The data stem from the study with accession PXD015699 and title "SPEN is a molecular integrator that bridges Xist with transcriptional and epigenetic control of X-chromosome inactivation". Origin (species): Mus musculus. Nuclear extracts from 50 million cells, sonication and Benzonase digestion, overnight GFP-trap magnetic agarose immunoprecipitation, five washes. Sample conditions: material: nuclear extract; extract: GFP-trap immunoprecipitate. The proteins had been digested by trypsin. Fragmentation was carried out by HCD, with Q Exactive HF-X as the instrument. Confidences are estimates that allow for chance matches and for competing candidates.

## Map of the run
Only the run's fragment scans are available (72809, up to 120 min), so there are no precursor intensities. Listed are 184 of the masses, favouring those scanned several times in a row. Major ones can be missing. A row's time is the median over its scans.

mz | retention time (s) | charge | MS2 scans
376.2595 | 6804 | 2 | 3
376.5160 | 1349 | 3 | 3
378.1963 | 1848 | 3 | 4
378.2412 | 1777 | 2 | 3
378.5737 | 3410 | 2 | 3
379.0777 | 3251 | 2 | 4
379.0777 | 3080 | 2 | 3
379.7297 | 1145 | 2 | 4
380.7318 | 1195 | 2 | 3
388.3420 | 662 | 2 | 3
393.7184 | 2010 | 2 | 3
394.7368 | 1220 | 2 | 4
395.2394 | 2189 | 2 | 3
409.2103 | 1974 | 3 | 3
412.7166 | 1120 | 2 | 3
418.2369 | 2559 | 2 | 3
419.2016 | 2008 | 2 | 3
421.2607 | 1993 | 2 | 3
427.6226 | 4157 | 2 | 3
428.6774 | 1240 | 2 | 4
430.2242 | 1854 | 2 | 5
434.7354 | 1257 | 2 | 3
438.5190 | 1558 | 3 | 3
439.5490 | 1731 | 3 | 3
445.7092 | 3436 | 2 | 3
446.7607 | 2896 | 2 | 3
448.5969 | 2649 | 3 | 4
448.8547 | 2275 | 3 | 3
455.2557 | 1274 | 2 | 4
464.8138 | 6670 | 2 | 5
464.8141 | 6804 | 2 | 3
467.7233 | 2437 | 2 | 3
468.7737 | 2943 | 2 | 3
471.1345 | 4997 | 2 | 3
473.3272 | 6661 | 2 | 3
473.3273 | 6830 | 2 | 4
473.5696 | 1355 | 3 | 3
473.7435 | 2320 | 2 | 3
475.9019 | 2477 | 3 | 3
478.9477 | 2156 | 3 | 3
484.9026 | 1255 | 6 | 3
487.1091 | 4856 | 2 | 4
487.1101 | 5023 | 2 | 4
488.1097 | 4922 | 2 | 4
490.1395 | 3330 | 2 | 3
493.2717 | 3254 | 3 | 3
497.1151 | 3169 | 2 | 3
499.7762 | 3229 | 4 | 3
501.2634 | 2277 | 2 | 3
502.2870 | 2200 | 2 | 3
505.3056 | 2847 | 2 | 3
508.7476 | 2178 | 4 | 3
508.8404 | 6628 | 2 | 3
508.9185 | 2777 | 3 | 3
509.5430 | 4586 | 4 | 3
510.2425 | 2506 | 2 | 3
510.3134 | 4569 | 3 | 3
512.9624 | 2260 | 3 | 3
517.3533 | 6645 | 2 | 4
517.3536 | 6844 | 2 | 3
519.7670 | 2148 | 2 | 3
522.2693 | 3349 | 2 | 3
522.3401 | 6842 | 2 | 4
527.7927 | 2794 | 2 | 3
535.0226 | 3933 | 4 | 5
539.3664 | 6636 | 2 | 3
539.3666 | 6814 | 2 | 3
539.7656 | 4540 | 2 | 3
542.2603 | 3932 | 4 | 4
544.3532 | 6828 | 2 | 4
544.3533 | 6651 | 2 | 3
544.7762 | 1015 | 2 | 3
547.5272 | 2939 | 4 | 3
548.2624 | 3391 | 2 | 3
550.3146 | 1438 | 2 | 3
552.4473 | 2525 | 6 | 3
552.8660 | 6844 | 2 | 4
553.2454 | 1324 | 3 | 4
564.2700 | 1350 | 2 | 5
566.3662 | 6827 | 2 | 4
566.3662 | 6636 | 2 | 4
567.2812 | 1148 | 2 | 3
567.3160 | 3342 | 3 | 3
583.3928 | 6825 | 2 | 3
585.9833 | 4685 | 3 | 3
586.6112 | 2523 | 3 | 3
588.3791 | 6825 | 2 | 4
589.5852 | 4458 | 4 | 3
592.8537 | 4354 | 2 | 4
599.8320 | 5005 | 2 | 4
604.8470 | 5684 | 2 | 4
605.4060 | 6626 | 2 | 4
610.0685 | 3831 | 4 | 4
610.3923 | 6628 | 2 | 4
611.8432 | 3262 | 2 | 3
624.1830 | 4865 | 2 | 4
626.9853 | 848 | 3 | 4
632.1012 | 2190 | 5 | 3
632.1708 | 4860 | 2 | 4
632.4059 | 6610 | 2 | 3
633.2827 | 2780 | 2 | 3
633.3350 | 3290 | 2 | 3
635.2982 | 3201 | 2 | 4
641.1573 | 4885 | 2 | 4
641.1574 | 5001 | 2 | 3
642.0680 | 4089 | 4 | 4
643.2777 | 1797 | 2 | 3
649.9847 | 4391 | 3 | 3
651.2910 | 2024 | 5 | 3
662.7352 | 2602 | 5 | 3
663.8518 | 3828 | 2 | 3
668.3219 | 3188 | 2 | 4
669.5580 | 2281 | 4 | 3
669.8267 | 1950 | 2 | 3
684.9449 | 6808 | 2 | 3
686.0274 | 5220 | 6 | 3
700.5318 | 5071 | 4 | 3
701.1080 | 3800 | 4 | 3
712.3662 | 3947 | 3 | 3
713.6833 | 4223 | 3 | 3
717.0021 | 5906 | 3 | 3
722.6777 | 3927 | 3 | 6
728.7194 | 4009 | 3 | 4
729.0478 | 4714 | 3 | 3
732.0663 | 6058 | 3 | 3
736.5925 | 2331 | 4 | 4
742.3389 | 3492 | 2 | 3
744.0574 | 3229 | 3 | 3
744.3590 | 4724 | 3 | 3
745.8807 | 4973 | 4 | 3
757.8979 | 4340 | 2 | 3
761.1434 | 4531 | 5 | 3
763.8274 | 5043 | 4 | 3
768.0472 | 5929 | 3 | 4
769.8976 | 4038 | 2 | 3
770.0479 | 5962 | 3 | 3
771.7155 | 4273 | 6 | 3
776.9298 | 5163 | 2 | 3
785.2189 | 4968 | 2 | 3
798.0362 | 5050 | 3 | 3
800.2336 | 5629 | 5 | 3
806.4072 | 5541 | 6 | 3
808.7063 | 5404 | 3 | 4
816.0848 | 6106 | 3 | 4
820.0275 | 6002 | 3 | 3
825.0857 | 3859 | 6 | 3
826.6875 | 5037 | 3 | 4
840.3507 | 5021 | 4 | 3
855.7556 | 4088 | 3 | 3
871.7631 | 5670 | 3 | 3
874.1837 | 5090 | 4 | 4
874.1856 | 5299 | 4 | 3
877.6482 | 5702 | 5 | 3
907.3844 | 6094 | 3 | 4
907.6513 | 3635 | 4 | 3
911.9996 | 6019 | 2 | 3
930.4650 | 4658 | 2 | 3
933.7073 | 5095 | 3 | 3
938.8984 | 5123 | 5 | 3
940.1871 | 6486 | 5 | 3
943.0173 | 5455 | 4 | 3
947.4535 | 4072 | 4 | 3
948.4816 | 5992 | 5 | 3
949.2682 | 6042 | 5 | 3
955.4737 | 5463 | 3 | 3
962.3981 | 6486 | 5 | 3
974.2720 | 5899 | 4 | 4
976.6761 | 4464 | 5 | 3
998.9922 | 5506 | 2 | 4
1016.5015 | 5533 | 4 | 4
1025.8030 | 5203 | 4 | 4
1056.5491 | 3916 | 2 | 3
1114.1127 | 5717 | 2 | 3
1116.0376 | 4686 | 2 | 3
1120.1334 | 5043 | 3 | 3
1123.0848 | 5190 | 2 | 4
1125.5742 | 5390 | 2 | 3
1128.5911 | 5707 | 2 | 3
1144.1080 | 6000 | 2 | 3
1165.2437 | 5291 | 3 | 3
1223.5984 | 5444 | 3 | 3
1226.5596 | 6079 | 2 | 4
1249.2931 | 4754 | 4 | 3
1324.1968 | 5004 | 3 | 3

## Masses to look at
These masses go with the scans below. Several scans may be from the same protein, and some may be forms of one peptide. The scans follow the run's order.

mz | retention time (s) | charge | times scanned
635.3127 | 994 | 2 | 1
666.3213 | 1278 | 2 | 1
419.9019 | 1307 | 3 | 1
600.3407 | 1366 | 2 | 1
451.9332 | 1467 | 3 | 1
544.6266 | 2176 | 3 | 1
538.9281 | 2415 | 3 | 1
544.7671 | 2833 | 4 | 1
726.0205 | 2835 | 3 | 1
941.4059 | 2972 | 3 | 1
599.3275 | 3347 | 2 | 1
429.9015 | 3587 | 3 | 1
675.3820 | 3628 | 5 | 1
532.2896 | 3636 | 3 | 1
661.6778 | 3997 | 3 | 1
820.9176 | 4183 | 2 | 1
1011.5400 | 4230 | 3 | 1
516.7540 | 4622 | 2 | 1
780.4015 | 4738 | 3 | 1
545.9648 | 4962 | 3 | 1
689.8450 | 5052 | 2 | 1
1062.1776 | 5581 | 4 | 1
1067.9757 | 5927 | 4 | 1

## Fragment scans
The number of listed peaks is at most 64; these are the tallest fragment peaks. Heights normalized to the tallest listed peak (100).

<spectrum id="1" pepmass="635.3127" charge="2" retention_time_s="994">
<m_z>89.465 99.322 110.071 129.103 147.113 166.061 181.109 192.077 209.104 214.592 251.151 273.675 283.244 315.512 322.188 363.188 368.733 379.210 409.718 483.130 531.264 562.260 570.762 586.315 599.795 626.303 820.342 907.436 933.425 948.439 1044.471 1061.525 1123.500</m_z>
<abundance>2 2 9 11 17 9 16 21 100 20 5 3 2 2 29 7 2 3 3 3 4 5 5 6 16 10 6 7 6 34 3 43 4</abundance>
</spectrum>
Putative peptide: AHLGAERGDSEK
Match probability: 0.99
Other possibilities: none
Protein: RecQ-like DNA helicase BLM (Blm, O88700)
Assignments:
147.11 y1
363.19 y3
948.44 y9
1061.53 y10
531.26 y10++
599.80 y11++
209.10 b2
322.19 b3
379.21 b4
907.44 b9
562.26 b11++
129.10 y1-H2O
181.11 a2
626.30 parent-H2O++
251.15 internal HL
110.07 immonium H

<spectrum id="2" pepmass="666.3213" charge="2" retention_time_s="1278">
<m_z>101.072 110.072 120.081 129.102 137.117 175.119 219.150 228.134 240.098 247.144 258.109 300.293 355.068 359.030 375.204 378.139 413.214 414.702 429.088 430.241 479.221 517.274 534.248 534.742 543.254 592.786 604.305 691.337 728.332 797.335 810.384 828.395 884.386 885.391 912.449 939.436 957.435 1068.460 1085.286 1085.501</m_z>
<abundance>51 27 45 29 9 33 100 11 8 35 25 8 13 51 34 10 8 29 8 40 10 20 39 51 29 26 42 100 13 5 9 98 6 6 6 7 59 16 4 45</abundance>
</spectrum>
Putative peptide: FVQEHSSSPGTR
Match probability: 0.99
Other possibilities: none
Protein: RecQ-like DNA helicase BLM (Blm, O88700)
Assignments:
175.12 y1
430.24 y4
517.27 y5
604.31 y6
691.34 y7
828.40 y8
414.70 y8++
957.44 y9
479.22 y9++
1085.50 y10
543.25 y10++
592.79 y11++
247.14 b2
375.20 b3
728.33 b6
413.21 y4-NH3
810.38 y8-H2O
939.44 y9-H2O
534.25 y10-H2O++
534.74 y10-NH3++
884.39 b8-H2O
219.15 a2
228.13 internal VQ
240.10 internal QE-H2O
258.11 internal QE
101.07 immonium Q
110.07 immonium H
120.08 immonium F
885.39 b8-H2O M+1

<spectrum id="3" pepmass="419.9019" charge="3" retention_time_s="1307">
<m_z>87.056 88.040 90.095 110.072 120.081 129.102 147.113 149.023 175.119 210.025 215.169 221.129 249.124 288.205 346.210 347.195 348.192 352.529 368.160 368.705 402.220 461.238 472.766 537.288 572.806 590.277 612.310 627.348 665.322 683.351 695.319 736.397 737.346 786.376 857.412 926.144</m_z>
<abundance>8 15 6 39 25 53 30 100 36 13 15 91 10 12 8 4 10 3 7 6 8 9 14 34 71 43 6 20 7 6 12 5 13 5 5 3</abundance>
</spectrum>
Putative peptide: LAEKERNELR
Match probability: 0.95
Other possibilities: none
Protein: Phenylalanine--tRNA ligase alpha subunit (Farsa, Q8C0C7)
Assignments:
175.12 y1
288.21 y2
472.77 y7++
537.29 y8++
572.81 y9++
87.06 immonium N

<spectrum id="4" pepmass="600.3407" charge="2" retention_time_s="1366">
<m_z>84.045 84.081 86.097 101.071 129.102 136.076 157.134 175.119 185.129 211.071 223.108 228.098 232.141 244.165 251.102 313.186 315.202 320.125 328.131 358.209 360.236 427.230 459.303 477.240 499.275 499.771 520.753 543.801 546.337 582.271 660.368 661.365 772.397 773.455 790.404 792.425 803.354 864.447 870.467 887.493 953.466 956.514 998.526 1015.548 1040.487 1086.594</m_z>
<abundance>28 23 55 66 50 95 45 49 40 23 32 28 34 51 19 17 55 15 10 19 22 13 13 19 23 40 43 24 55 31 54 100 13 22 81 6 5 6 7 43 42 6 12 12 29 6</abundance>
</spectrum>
Putative peptide: LAQNLSSKNPK
Match probability: 0.99
Other possibilities: none
Protein: RecQ-like DNA helicase BLM (Blm, O88700)
Assignments:
244.17 y2
358.21 y3
660.37 y6
773.46 y7
887.49 y8
1015.55 y9
1086.59 y10
543.80 y10++
185.13 b2
313.19 b3
427.23 b4
956.51 b9
129.10 y1-H2O
870.47 y8-NH3
998.53 y9-NH3
499.28 y9-H2O++
499.77 y9-NH3++
157.13 a2
84.05 immonium Q-NH3
84.08 immonium K-NH3
86.10 immonium L/I
101.07 immonium Q

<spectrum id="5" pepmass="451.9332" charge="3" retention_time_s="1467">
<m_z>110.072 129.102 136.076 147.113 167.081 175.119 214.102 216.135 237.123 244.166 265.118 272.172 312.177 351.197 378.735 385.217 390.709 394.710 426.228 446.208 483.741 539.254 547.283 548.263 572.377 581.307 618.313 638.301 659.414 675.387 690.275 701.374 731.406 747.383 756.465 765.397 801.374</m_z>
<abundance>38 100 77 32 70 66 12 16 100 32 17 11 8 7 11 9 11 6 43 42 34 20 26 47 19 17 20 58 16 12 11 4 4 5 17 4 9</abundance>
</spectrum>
Putative peptide: KLNNQPSLSKPK
Match probability: 0.90
Other possibilities: none
Protein: RecQ-like DNA helicase BLM (Blm, O88700)
Assignments:
147.11 y1
244.17 y2
572.38 y5
659.41 y6
756.47 y7
378.74 y7++
129.10 y1-H2O
581.31 b5-NH3
765.40 b7-NH3

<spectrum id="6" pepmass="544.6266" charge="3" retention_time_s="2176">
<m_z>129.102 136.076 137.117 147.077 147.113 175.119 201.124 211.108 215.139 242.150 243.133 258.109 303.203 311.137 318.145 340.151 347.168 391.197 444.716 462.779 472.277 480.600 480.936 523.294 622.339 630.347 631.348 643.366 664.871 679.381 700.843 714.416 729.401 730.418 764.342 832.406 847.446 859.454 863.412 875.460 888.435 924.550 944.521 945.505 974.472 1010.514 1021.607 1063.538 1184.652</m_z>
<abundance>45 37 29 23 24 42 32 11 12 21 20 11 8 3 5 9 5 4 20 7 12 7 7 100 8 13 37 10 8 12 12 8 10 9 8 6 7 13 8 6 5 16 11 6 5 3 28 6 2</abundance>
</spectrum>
Putative peptide: SSTATYPPIKEGGPVK
Match probability: 0.90
Other possibilities: none
Protein: RecQ-like DNA helicase BLM (Blm, O88700)
Assignments:
147.11 y1
714.42 y7
924.55 y9
462.78 y9++
1021.61 y10
1184.65 y11
643.37 y12++
729.40 y14++
129.10 y1-H2O
258.11 b3-H2O
147.08 a2
136.08 immonium Y

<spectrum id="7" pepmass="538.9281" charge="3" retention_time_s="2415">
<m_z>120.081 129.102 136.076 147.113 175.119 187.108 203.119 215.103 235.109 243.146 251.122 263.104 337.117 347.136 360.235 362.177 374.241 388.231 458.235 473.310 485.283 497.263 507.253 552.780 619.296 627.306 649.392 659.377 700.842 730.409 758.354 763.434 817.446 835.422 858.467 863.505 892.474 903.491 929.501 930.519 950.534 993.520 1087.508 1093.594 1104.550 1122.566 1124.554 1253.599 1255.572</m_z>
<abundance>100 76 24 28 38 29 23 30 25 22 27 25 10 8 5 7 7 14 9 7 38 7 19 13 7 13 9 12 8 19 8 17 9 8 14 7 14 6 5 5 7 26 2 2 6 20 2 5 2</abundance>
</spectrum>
Putative peptide: VDFMETENSSSIKK
Match probability: 0.99
Other possibilities: none
Protein: RecQ-like DNA helicase BLM (Blm, O88700)
Assignments:
147.11 y1
649.39 y6
763.43 y7
892.47 y8
993.52 y9
497.26 y9++
1122.57 y10
1253.60 y11
627.31 y11++
700.84 y12++
758.35 y13++
215.10 b2
129.10 y1-H2O
1104.55 y10-H2O
552.78 y10-H2O++
187.11 a2
235.11 internal DF-CO
263.10 internal DF
120.08 immonium F

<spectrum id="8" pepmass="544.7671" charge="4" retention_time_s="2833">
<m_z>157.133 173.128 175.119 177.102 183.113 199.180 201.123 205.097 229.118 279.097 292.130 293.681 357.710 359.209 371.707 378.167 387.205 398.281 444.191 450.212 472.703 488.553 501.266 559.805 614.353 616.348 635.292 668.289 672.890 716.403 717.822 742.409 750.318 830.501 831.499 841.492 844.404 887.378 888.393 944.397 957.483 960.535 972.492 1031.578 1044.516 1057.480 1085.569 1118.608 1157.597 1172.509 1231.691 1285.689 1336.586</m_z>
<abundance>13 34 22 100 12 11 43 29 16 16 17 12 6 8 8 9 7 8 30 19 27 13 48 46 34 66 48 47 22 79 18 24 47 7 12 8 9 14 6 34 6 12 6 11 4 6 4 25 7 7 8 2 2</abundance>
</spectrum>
Putative peptide: SEKGVIQVYDLGHDGQGMSR
Match probability: 0.99
Other possibilities: none
Protein: Nuclear pore complex protein Nup155 (Nup155, Q99P88)
Assignments:
175.12 y1
450.21 y4
635.29 y6
750.32 y7
887.38 y8
444.19 y8++
944.40 y9
472.70 y9++
1057.48 y10
1172.51 y11
668.29 y12++
717.82 y13++
501.27 b5
614.35 b6
742.41 b7
371.71 b7++
378.17 internal VYD

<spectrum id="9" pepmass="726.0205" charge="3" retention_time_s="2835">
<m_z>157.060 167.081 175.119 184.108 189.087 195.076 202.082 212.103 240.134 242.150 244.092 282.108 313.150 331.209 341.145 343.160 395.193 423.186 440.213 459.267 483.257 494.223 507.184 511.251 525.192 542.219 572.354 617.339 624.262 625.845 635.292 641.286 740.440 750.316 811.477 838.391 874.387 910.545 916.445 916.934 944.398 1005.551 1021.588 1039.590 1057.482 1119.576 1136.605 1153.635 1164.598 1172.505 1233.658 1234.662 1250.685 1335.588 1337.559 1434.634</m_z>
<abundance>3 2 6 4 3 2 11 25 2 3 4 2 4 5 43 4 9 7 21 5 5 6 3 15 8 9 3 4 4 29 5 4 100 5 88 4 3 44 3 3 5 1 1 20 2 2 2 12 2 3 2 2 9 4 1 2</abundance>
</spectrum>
The same neutral mass as scan 8, in a different charge state and at about the same time. Shared peaks include that scan's y1, y6, y7, y9, y10 and y11.
Putative peptide: SEKGVIQVYDLGHDGQGMSR
Match probability: 0.90
Other possibilities: none
Protein: Nuclear pore complex protein Nup155 (Nup155, Q99P88)
Assignments:
175.12 y1
635.29 y6
750.32 y7
944.40 y9
1057.48 y10
1172.51 y11
1335.59 y12
1434.63 y13
838.39 y15++
916.45 y17++
1119.58 b10
483.26 b5-H2O
189.09 a2

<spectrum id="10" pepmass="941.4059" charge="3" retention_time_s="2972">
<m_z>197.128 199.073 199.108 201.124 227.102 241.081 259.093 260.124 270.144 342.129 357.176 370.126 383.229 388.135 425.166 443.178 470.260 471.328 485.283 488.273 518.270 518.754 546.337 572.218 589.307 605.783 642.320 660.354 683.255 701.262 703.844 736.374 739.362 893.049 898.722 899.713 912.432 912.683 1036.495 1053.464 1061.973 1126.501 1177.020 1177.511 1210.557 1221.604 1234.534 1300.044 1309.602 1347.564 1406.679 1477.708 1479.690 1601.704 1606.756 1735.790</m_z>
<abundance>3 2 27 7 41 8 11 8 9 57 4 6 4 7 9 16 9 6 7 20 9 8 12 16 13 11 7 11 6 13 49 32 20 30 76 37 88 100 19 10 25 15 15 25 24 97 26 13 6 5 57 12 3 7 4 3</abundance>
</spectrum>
Putative peptide: GAPEDTEEEEEEAPVSSHYFANQTR
Match probability: 0.99
Other possibilities: none
Protein: RecQ-like DNA helicase BLM (Blm, O88700)
Assignments:
518.27 y4
589.31 y5
736.37 y6
1036.50 y8
518.75 y8++
1210.56 y10
605.78 y10++
1406.68 y12
703.84 y12++
1477.71 y13
739.36 y13++
1606.76 y14
1735.79 y15
1061.97 y18++
1126.50 y19++
1177.02 y20++
1234.53 y21++
1347.56 y23++
898.72 y23+++
1053.46 y18-NH3++
342.13 internal PED
370.13 internal EEE-H2O
388.14 internal EEE
443.18 internal PEDT
572.22 internal PEDTE
701.26 internal PEDTEE

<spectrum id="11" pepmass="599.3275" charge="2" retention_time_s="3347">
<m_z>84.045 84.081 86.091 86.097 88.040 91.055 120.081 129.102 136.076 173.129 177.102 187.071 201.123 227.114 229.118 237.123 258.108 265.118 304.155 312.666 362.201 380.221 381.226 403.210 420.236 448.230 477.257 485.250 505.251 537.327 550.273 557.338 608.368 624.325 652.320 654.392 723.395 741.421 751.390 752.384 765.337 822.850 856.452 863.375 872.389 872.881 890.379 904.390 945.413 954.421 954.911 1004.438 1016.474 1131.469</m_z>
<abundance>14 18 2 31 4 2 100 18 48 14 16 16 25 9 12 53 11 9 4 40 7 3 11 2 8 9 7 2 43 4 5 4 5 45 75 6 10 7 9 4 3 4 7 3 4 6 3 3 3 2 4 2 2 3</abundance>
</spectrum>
Putative peptide: unidentified

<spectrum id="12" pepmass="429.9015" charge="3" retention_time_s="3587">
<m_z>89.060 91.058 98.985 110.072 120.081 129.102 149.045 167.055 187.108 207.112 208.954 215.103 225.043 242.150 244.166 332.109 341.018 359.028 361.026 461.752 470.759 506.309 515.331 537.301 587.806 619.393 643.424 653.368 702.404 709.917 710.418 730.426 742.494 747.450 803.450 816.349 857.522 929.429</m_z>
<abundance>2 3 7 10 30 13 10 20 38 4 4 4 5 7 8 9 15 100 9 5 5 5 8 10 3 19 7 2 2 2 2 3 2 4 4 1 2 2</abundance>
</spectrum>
Putative peptide: DVTDDVKNIIR
Match probability: 0.99
Other possibilities: none
Protein: RecQ-like DNA helicase BLM (Blm, O88700)
Assignments:
515.33 y4
643.42 y5
742.49 y6
857.52 y7
537.30 y9++
215.10 b2
187.11 a2

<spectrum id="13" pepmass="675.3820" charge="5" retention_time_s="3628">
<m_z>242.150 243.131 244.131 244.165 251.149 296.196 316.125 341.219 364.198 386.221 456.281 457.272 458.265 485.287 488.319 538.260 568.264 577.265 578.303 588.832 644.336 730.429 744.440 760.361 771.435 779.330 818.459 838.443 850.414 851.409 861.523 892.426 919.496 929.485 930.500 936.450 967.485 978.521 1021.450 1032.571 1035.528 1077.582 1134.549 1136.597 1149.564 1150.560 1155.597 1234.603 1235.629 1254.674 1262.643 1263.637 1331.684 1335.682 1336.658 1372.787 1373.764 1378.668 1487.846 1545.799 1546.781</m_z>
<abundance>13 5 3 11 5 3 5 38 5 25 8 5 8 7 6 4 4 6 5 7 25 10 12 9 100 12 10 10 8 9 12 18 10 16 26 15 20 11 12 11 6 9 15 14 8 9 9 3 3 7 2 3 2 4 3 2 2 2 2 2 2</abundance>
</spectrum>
Putative peptide: VDKIITPLNKDHIPITDSPVVVQQHMLPPK
Match probability: 0.90
Other possibilities: none
Protein: Nuclear pore complex protein Nup155 (Nup155, Q99P88)
Assignments:
244.17 y2
341.22 y3
978.52 y8
1077.58 y9
588.83 y10++
1372.79 y12
458.27 y12+++
838.44 y15++
456.28 b4
1487.85 b13
744.44 b13++

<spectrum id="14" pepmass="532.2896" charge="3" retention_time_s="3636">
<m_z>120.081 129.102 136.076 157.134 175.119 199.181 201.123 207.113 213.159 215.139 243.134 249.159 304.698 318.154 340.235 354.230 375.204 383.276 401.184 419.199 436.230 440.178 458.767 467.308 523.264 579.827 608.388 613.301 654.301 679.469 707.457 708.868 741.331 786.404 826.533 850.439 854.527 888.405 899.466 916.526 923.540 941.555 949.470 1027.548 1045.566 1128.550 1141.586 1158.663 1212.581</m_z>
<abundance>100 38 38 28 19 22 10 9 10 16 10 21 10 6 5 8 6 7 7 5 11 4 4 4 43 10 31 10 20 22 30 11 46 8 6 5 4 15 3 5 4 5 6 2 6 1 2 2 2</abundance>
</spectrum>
Putative peptide: ILRPQVFSMSFNR
Match probability: 0.99
Other possibilities: none
Protein: RecQ-like DNA helicase BLM (Blm, O88700)
Assignments:
175.12 y1
436.23 y3
523.26 y4
654.30 y5
741.33 y6
888.41 y7
1212.58 y10
383.28 b3
608.39 b5
304.70 b5++
707.46 b6
354.23 b6++
854.53 b7
941.56 b8
419.20 y3-NH3
923.54 b8-H2O
199.18 a2
826.53 a7
375.20 internal QVF
120.08 immonium F

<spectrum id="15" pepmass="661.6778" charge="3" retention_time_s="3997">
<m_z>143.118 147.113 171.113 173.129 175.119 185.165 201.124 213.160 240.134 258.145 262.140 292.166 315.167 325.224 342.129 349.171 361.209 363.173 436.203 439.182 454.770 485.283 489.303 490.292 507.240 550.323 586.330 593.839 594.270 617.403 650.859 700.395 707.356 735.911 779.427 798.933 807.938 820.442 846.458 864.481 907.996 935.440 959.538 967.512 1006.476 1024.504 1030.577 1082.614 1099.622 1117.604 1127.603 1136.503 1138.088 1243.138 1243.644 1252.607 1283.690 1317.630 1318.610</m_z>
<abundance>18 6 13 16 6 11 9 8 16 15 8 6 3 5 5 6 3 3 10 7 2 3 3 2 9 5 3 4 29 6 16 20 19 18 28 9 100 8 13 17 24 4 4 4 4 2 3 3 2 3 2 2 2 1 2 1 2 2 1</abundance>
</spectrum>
Putative peptide: VDGHSWALSAIDELKVDK
Match probability: 0.90
Other possibilities: none
Protein: Nuclear pore complex protein Nup155 (Nup155, Q99P88)
Assignments:
147.11 y1
262.14 y2
361.21 y3
489.30 y4
846.46 y7
959.54 y8
1030.58 y9
1117.60 y10
1252.61 b12
935.44 b9-H2O
1006.48 b10-H2O
Probable co-eluting peptide: VLYKLPGHAGSINEVAFHPDEPIILSASSDK (5+), giving b2 213.16, y3 349.17, y4 436.20, y5 507.24, y6 594.27, b5 617.40, y7 707.36, y8 820.44

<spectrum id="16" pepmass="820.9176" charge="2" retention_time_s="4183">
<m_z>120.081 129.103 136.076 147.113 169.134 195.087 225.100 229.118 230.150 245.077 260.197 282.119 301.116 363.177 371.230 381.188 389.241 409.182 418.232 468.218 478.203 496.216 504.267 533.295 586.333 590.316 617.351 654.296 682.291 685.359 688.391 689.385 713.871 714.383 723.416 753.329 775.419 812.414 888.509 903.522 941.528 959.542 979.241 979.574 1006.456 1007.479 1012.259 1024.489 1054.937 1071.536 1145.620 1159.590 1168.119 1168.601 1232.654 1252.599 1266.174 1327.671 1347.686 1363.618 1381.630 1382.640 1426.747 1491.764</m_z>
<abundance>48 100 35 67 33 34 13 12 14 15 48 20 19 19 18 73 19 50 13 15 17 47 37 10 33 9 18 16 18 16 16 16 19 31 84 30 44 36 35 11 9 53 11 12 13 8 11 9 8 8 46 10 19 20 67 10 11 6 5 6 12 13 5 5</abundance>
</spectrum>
Relative to scan 15, the neutral mass is about 342.19 Da lighter. Shared peaks include scan 15's b12 and y1. Moved by the same mass: scan 15's y7 to 504.27 (y4 here), y8 to 617.35 (y5 here), y9 to 688.39 (y6 here), y10 to 775.42 (y7 here).
Putative peptide: VDGHSWALSAIDELK
Match probability: 0.99
Other possibilities: none
Protein: Nuclear pore complex protein Nup155 (Nup155, Q99P88)
Assignments:
147.11 y1
260.20 y2
389.24 y3
504.27 y4
617.35 y5
688.39 y6
775.42 y7
888.51 y8
959.54 y9
1145.62 y10
1232.65 y11
685.36 y12++
1426.75 y13
713.87 y13++
409.18 b4
496.22 b5
682.29 b6
753.33 b7
1024.49 b10
1252.60 b12
1381.63 b13
129.10 y1-H2O
371.23 y3-H2O
941.53 y9-H2O
478.20 b5-H2O
468.22 b9-H2O++
1363.62 b13-H2O
381.19 a4
654.30 a6
812.41 parent-NH3++
195.09 internal GH
225.10 internal HS
229.12 internal ID
245.08 internal DE
282.12 internal GHS
1382.64 b13 M+1

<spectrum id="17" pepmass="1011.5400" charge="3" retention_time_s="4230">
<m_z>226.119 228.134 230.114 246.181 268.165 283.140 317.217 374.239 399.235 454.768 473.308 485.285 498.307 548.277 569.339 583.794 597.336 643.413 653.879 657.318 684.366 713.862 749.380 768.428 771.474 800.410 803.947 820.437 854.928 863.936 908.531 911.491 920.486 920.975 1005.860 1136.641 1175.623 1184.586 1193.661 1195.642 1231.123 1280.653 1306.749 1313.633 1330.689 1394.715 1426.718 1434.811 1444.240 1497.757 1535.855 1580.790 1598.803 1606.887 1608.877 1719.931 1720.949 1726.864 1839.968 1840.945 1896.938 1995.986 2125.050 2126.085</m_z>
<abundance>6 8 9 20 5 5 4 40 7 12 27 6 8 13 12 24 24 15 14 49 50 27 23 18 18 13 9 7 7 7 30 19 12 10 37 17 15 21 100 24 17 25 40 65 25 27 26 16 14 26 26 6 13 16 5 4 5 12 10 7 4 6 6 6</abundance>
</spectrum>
Putative peptide: RLEVADGGLDSAELATQLGVEHQAVVGAVK
Match probability: 0.99
Other possibilities: none
Protein: Phenylalanine--tRNA ligase alpha subunit (Farsa, Q8C0C7)
Assignments:
246.18 y2
317.22 y3
374.24 y4
473.31 y5
643.41 y7
771.47 y8
908.53 y9
454.77 y9++
1136.64 y11
1193.66 y12
597.34 y12++
1306.75 y13
653.88 y13++
1434.81 y14
1535.86 y15
768.43 y15++
1606.89 y16
803.95 y16++
399.24 b3
498.31 b4
569.34 b5
684.37 b6
911.49 b9
1184.59 b12
1313.63 b13
657.32 b13++
1426.72 b14
713.86 b14++
1497.76 b15
749.38 b15++
1598.80 b16
1726.86 b17
863.94 b17++
920.49 b18++
1231.12 b24++
1280.65 b25++
548.28 b11-H2O++
583.79 b12-H2O++
1580.79 b16-H2O
854.93 b17-H2O++
1005.86 parent-NH3+++
228.13 internal GGL
230.11 internal TQ

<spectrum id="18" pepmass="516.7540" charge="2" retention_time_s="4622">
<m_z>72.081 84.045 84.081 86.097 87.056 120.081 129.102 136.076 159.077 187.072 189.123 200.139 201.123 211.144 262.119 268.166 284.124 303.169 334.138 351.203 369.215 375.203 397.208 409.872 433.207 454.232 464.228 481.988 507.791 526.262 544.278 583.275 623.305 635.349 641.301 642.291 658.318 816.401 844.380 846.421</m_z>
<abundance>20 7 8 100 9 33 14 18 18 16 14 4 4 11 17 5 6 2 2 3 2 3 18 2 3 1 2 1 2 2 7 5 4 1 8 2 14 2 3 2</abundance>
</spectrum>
Putative peptide: GEPLGEFNLG
Match probability: 0.99
Other possibilities: none
Protein: Phosphatidylserine decarboxylase proenzyme, mitochondrial (Pisd, Q8BSF4)
Assignments:
189.12 y2
303.17 y3
846.42 y8
187.07 b2
284.12 b3
397.21 b4
454.23 b5
583.28 b6
844.38 b8
433.21 y4-NH3
159.08 a2
369.22 a4
211.14 internal PL
262.12 internal FN
268.17 internal PLG
334.14 internal GEF
375.20 internal FNL
544.28 internal PLGEF
658.32 internal PLGEFN
84.05 immonium E-H2O
86.10 immonium L/I
87.06 immonium N
120.08 immonium F

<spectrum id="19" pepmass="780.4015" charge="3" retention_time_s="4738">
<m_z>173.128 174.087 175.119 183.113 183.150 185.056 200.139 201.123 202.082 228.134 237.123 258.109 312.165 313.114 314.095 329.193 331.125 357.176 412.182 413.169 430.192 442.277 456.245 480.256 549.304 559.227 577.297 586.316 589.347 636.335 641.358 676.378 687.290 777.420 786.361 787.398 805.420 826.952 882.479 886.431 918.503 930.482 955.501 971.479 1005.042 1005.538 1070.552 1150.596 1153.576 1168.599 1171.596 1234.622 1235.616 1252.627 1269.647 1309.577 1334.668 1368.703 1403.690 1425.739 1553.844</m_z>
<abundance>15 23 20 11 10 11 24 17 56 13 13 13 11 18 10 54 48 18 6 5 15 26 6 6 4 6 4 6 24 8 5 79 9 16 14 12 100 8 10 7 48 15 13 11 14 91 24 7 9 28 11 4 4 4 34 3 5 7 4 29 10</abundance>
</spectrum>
Putative peptide: NSEVEQVKGVTYSLESFLGPR
Match probability: 0.99
Other possibilities: none
Protein: Phosphatidylserine decarboxylase proenzyme, mitochondrial (Pisd, Q8BSF4)
Assignments:
175.12 y1
329.19 y3
442.28 y4
589.35 y5
676.38 y6
805.42 y7
918.50 y8
1005.54 y9
1168.60 y10
1269.65 y11
1368.70 y12
1425.74 y13
1553.84 y14
777.42 y14++
826.95 y15++
955.50 y17++
1005.04 y18++
202.08 b2
331.13 b3
430.19 b4
687.29 b6
786.36 b7
971.48 b9
1070.55 b10
1171.60 b11
1334.67 b12
312.17 y3-NH3
1150.60 y10-H2O
1252.63 y11-NH3
882.48 y16-NH3++
185.06 b2-NH3
313.11 b3-H2O
314.10 b3-NH3
412.18 b4-H2O
413.17 b4-NH3
1153.58 b11-H2O
577.30 b11-H2O++
1403.69 b13-H2O
174.09 a2
173.13 internal VT-CO
183.11 internal VT-H2O
200.14 internal QV-CO
201.12 internal VT
228.13 internal QV
258.11 internal EQ
357.18 internal VEQ
456.25 internal VEQV

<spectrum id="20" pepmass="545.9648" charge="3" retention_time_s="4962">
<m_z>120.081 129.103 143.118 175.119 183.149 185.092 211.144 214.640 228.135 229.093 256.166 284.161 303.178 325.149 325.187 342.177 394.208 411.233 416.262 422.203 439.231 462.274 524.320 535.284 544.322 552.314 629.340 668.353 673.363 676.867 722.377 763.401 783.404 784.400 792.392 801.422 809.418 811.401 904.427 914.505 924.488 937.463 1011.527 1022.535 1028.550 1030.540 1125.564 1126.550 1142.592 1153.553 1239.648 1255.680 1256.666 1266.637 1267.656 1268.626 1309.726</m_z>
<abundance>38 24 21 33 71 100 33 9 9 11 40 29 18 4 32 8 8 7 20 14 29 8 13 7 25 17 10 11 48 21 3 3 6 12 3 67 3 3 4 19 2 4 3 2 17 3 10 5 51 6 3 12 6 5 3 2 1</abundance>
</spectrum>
Putative peptide: (ac)-AAVPLNNLQEQLQR
Match probability: 0.99
Other possibilities: none
Protein: RecQ-like DNA helicase BLM (Blm, O88700)
Assignments:
175.12 y1
303.18 y2
416.26 y3
544.32 y4
673.36 y5
801.42 y6
914.51 y7
1028.55 y8
1142.59 y9
1255.68 y10
676.87 y11++
185.09 b2
284.16 b3
722.38 b7
783.40 y6-H2O
784.40 y6-NH3
1011.53 y8-NH3
1125.56 y9-NH3
668.35 y11-NH3++
256.17 a3
183.15 internal PL-CO
211.14 internal PL
228.14 internal LN
229.09 internal NN
325.19 internal PLN
342.18 internal LNN
439.23 internal PLNN
552.31 internal PLNNL

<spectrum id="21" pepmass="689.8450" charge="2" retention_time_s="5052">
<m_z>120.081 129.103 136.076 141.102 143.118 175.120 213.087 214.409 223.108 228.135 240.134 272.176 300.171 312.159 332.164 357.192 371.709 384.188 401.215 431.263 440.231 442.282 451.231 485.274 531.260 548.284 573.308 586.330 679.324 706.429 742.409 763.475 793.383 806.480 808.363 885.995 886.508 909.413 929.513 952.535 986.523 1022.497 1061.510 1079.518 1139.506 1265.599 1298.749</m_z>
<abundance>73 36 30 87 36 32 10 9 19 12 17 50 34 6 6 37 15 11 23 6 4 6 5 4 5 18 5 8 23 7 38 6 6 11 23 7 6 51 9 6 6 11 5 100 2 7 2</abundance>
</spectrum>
Putative peptide: LWGLTEMFPER
Match probability: 0.99
Other possibilities: none
Protein: Mitochondrial import receptor subunit TOM22 homolog (Tomm22, Q9CPQ3)
Assignments:
175.12 y1
401.22 y3
548.28 y4
679.32 y5
808.36 y6
909.41 y7
1022.50 y8
1079.52 y9
1265.60 y10
300.17 b2
357.19 b3
384.19 y3-NH3
531.26 y4-NH3
1061.51 y9-H2O
272.18 a2
120.08 immonium F

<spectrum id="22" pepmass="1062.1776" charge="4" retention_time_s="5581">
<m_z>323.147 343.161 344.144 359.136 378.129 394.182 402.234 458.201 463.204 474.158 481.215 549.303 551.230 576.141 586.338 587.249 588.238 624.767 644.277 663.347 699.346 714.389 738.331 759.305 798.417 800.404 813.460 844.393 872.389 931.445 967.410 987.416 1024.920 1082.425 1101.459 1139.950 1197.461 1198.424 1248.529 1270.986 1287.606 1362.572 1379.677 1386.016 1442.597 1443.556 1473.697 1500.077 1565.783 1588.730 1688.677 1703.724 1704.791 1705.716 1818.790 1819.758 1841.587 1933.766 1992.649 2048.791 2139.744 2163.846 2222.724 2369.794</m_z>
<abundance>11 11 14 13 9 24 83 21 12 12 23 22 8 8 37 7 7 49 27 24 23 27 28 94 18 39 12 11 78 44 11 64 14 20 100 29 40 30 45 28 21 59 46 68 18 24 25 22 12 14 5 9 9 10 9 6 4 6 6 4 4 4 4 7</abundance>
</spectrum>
Putative peptide: HGQASYDIDNFNIDDFDDDDDDDDWENIMHNFPASK
Match probability: 0.99
Other possibilities: none
Protein: RecQ-like DNA helicase BLM (Blm, O88700)
Assignments:
402.23 y4
549.30 y5
663.35 y6
800.40 y7
931.45 y8
1287.61 y11
1473.70 y12
1588.73 y13
1703.72 y14
1818.79 y15
967.41 y16++
1024.92 y17++
2163.85 y18
1082.43 y18++
1139.95 y19++
1197.46 y20++
1270.99 y21++
1386.02 y23++
323.15 b3
394.18 b4
481.22 b5
644.28 b6
759.31 b7
872.39 b8
987.42 b9
1101.46 b10
551.23 b10++
1248.53 b11
624.77 b11++
1362.57 b12
738.33 b13++
1705.72 b15
463.20 b5-H2O
1688.68 b15-NH3
844.39 a8
343.16 internal IDN
344.14 internal DID
378.13 internal DDF

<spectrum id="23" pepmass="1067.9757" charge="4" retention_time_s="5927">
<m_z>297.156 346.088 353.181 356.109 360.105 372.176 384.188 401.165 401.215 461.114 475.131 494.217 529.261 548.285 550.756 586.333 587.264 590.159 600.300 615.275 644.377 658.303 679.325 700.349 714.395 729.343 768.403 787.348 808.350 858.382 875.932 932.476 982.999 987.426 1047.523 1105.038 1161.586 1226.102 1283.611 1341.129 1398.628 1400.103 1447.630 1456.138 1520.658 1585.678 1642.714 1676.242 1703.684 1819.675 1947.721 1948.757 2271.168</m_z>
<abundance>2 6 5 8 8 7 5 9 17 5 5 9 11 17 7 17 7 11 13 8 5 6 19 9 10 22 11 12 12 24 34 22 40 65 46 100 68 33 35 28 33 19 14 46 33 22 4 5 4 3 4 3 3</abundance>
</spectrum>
Compared with scan 21, the neutral mass is about 2890.20 Da heavier. Shared peaks include scan 21's y3, y4 and y5.
Putative peptide: AEAEKAEEELEEDDDDELDETLSERLWGLTEMFPER
Match probability: 0.99
Other possibilities: none
Protein: Mitochondrial import receptor subunit TOM22 homolog (Tomm22, Q9CPQ3)
Assignments:
401.22 y3
548.29 y4
679.33 y5
875.93 y14++
932.48 y15++
983.00 y16++
1047.52 y17++
1105.04 y18++
1161.59 y19++
1226.10 y20++
1283.61 y21++
1341.13 y22++
1398.63 y23++
1456.14 y24++
1520.66 y25++
401.17 b4
529.26 b5
600.30 b6
729.34 b7
858.38 b8
987.43 b9
494.22 b9++
550.76 b10++
615.28 b11++
1703.68 b15
1947.72 b17
384.19 y3-NH3
1447.63 y24-NH3++
346.09 internal DDD
360.11 internal EDD
372.18 internal EEL
461.11 internal DDDD
475.13 internal EDDD

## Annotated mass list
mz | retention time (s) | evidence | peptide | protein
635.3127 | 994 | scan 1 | AHLGAERGDSEK | Blm
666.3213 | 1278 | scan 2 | FVQEHSSSPGTR | Blm
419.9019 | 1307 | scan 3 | LAEKERNELR | Farsa
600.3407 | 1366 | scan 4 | LAQNLSSKNPK | Blm
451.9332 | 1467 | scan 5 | KLNNQPSLSKPK | Blm
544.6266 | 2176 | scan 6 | SSTATYPPIKEGGPVK | Blm
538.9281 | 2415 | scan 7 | VDFMETENSSSIKK | Blm
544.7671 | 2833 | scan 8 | SEKGVIQVYDLGHDGQGMSR | Nup155
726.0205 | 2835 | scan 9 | SEKGVIQVYDLGHDGQGMSR | Nup155
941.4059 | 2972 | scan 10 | GAPEDTEEEEEEAPVSSHYFANQTR | Blm
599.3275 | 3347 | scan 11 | unknown | -
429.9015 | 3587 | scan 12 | DVTDDVKNIIR | Blm
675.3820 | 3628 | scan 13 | VDKIITPLNKDHIPITDSPVVVQQHMLPPK | Nup155
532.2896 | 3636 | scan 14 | ILRPQVFSMSFNR | Blm
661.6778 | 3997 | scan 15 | VDGHSWALSAIDELKVDK | Nup155
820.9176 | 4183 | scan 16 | VDGHSWALSAIDELK | Nup155
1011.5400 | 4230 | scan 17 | RLEVADGGLDSAELATQLGVEHQAVVGAVK | Farsa
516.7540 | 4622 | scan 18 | GEPLGEFNLG | Pisd
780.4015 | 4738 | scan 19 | NSEVEQVKGVTYSLESFLGPR | Pisd
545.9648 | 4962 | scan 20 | (ac)-AAVPLNNLQEQLQR | Blm
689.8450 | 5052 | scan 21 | LWGLTEMFPER | Tomm22
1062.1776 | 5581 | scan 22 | HGQASYDIDNFNIDDFDDDDDDDDWENIMHNFPASK | Blm
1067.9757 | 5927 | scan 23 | AEAEKAEEELEEDDDDELDETLSERLWGLTEMFPER | Tomm22

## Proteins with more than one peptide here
- Scans 1, 2, 4, 5, 6, 7, 10, 12, 14, 20 and 22: 11 peptides of RecQ-like DNA helicase BLM (Blm, O88700). These scans cover residues 2-15, 20-31, 265-276, 551-602, 638-648, 855-867, 1084-1106, 1192-1205 and 1306-1330 of its 1416 residues.
- Scans 3 and 17: 2 peptides of Phenylalanine--tRNA ligase alpha subunit (Farsa, Q8C0C7). These scans cover residues 13-42 and 151-160 of its 508 residues.
- Scans 8, 9, 13, 15 and 16: 4 peptides of Nuclear pore complex protein Nup155 (Nup155, Q99P88). These scans cover residues 295-314 and 454-498 of its 1391 residues.
- Scans 18 and 19: 2 peptides of Phosphatidylserine decarboxylase proenzyme, mitochondrial (Pisd, Q8BSF4). These scans cover residues 199-219 and 365-374 of its 406 residues.
- Scans 21 and 23: 2 peptides of Mitochondrial import receptor subunit TOM22 homolog (Tomm22, Q9CPQ3). These scans cover residues 23-58 of its 142 residues.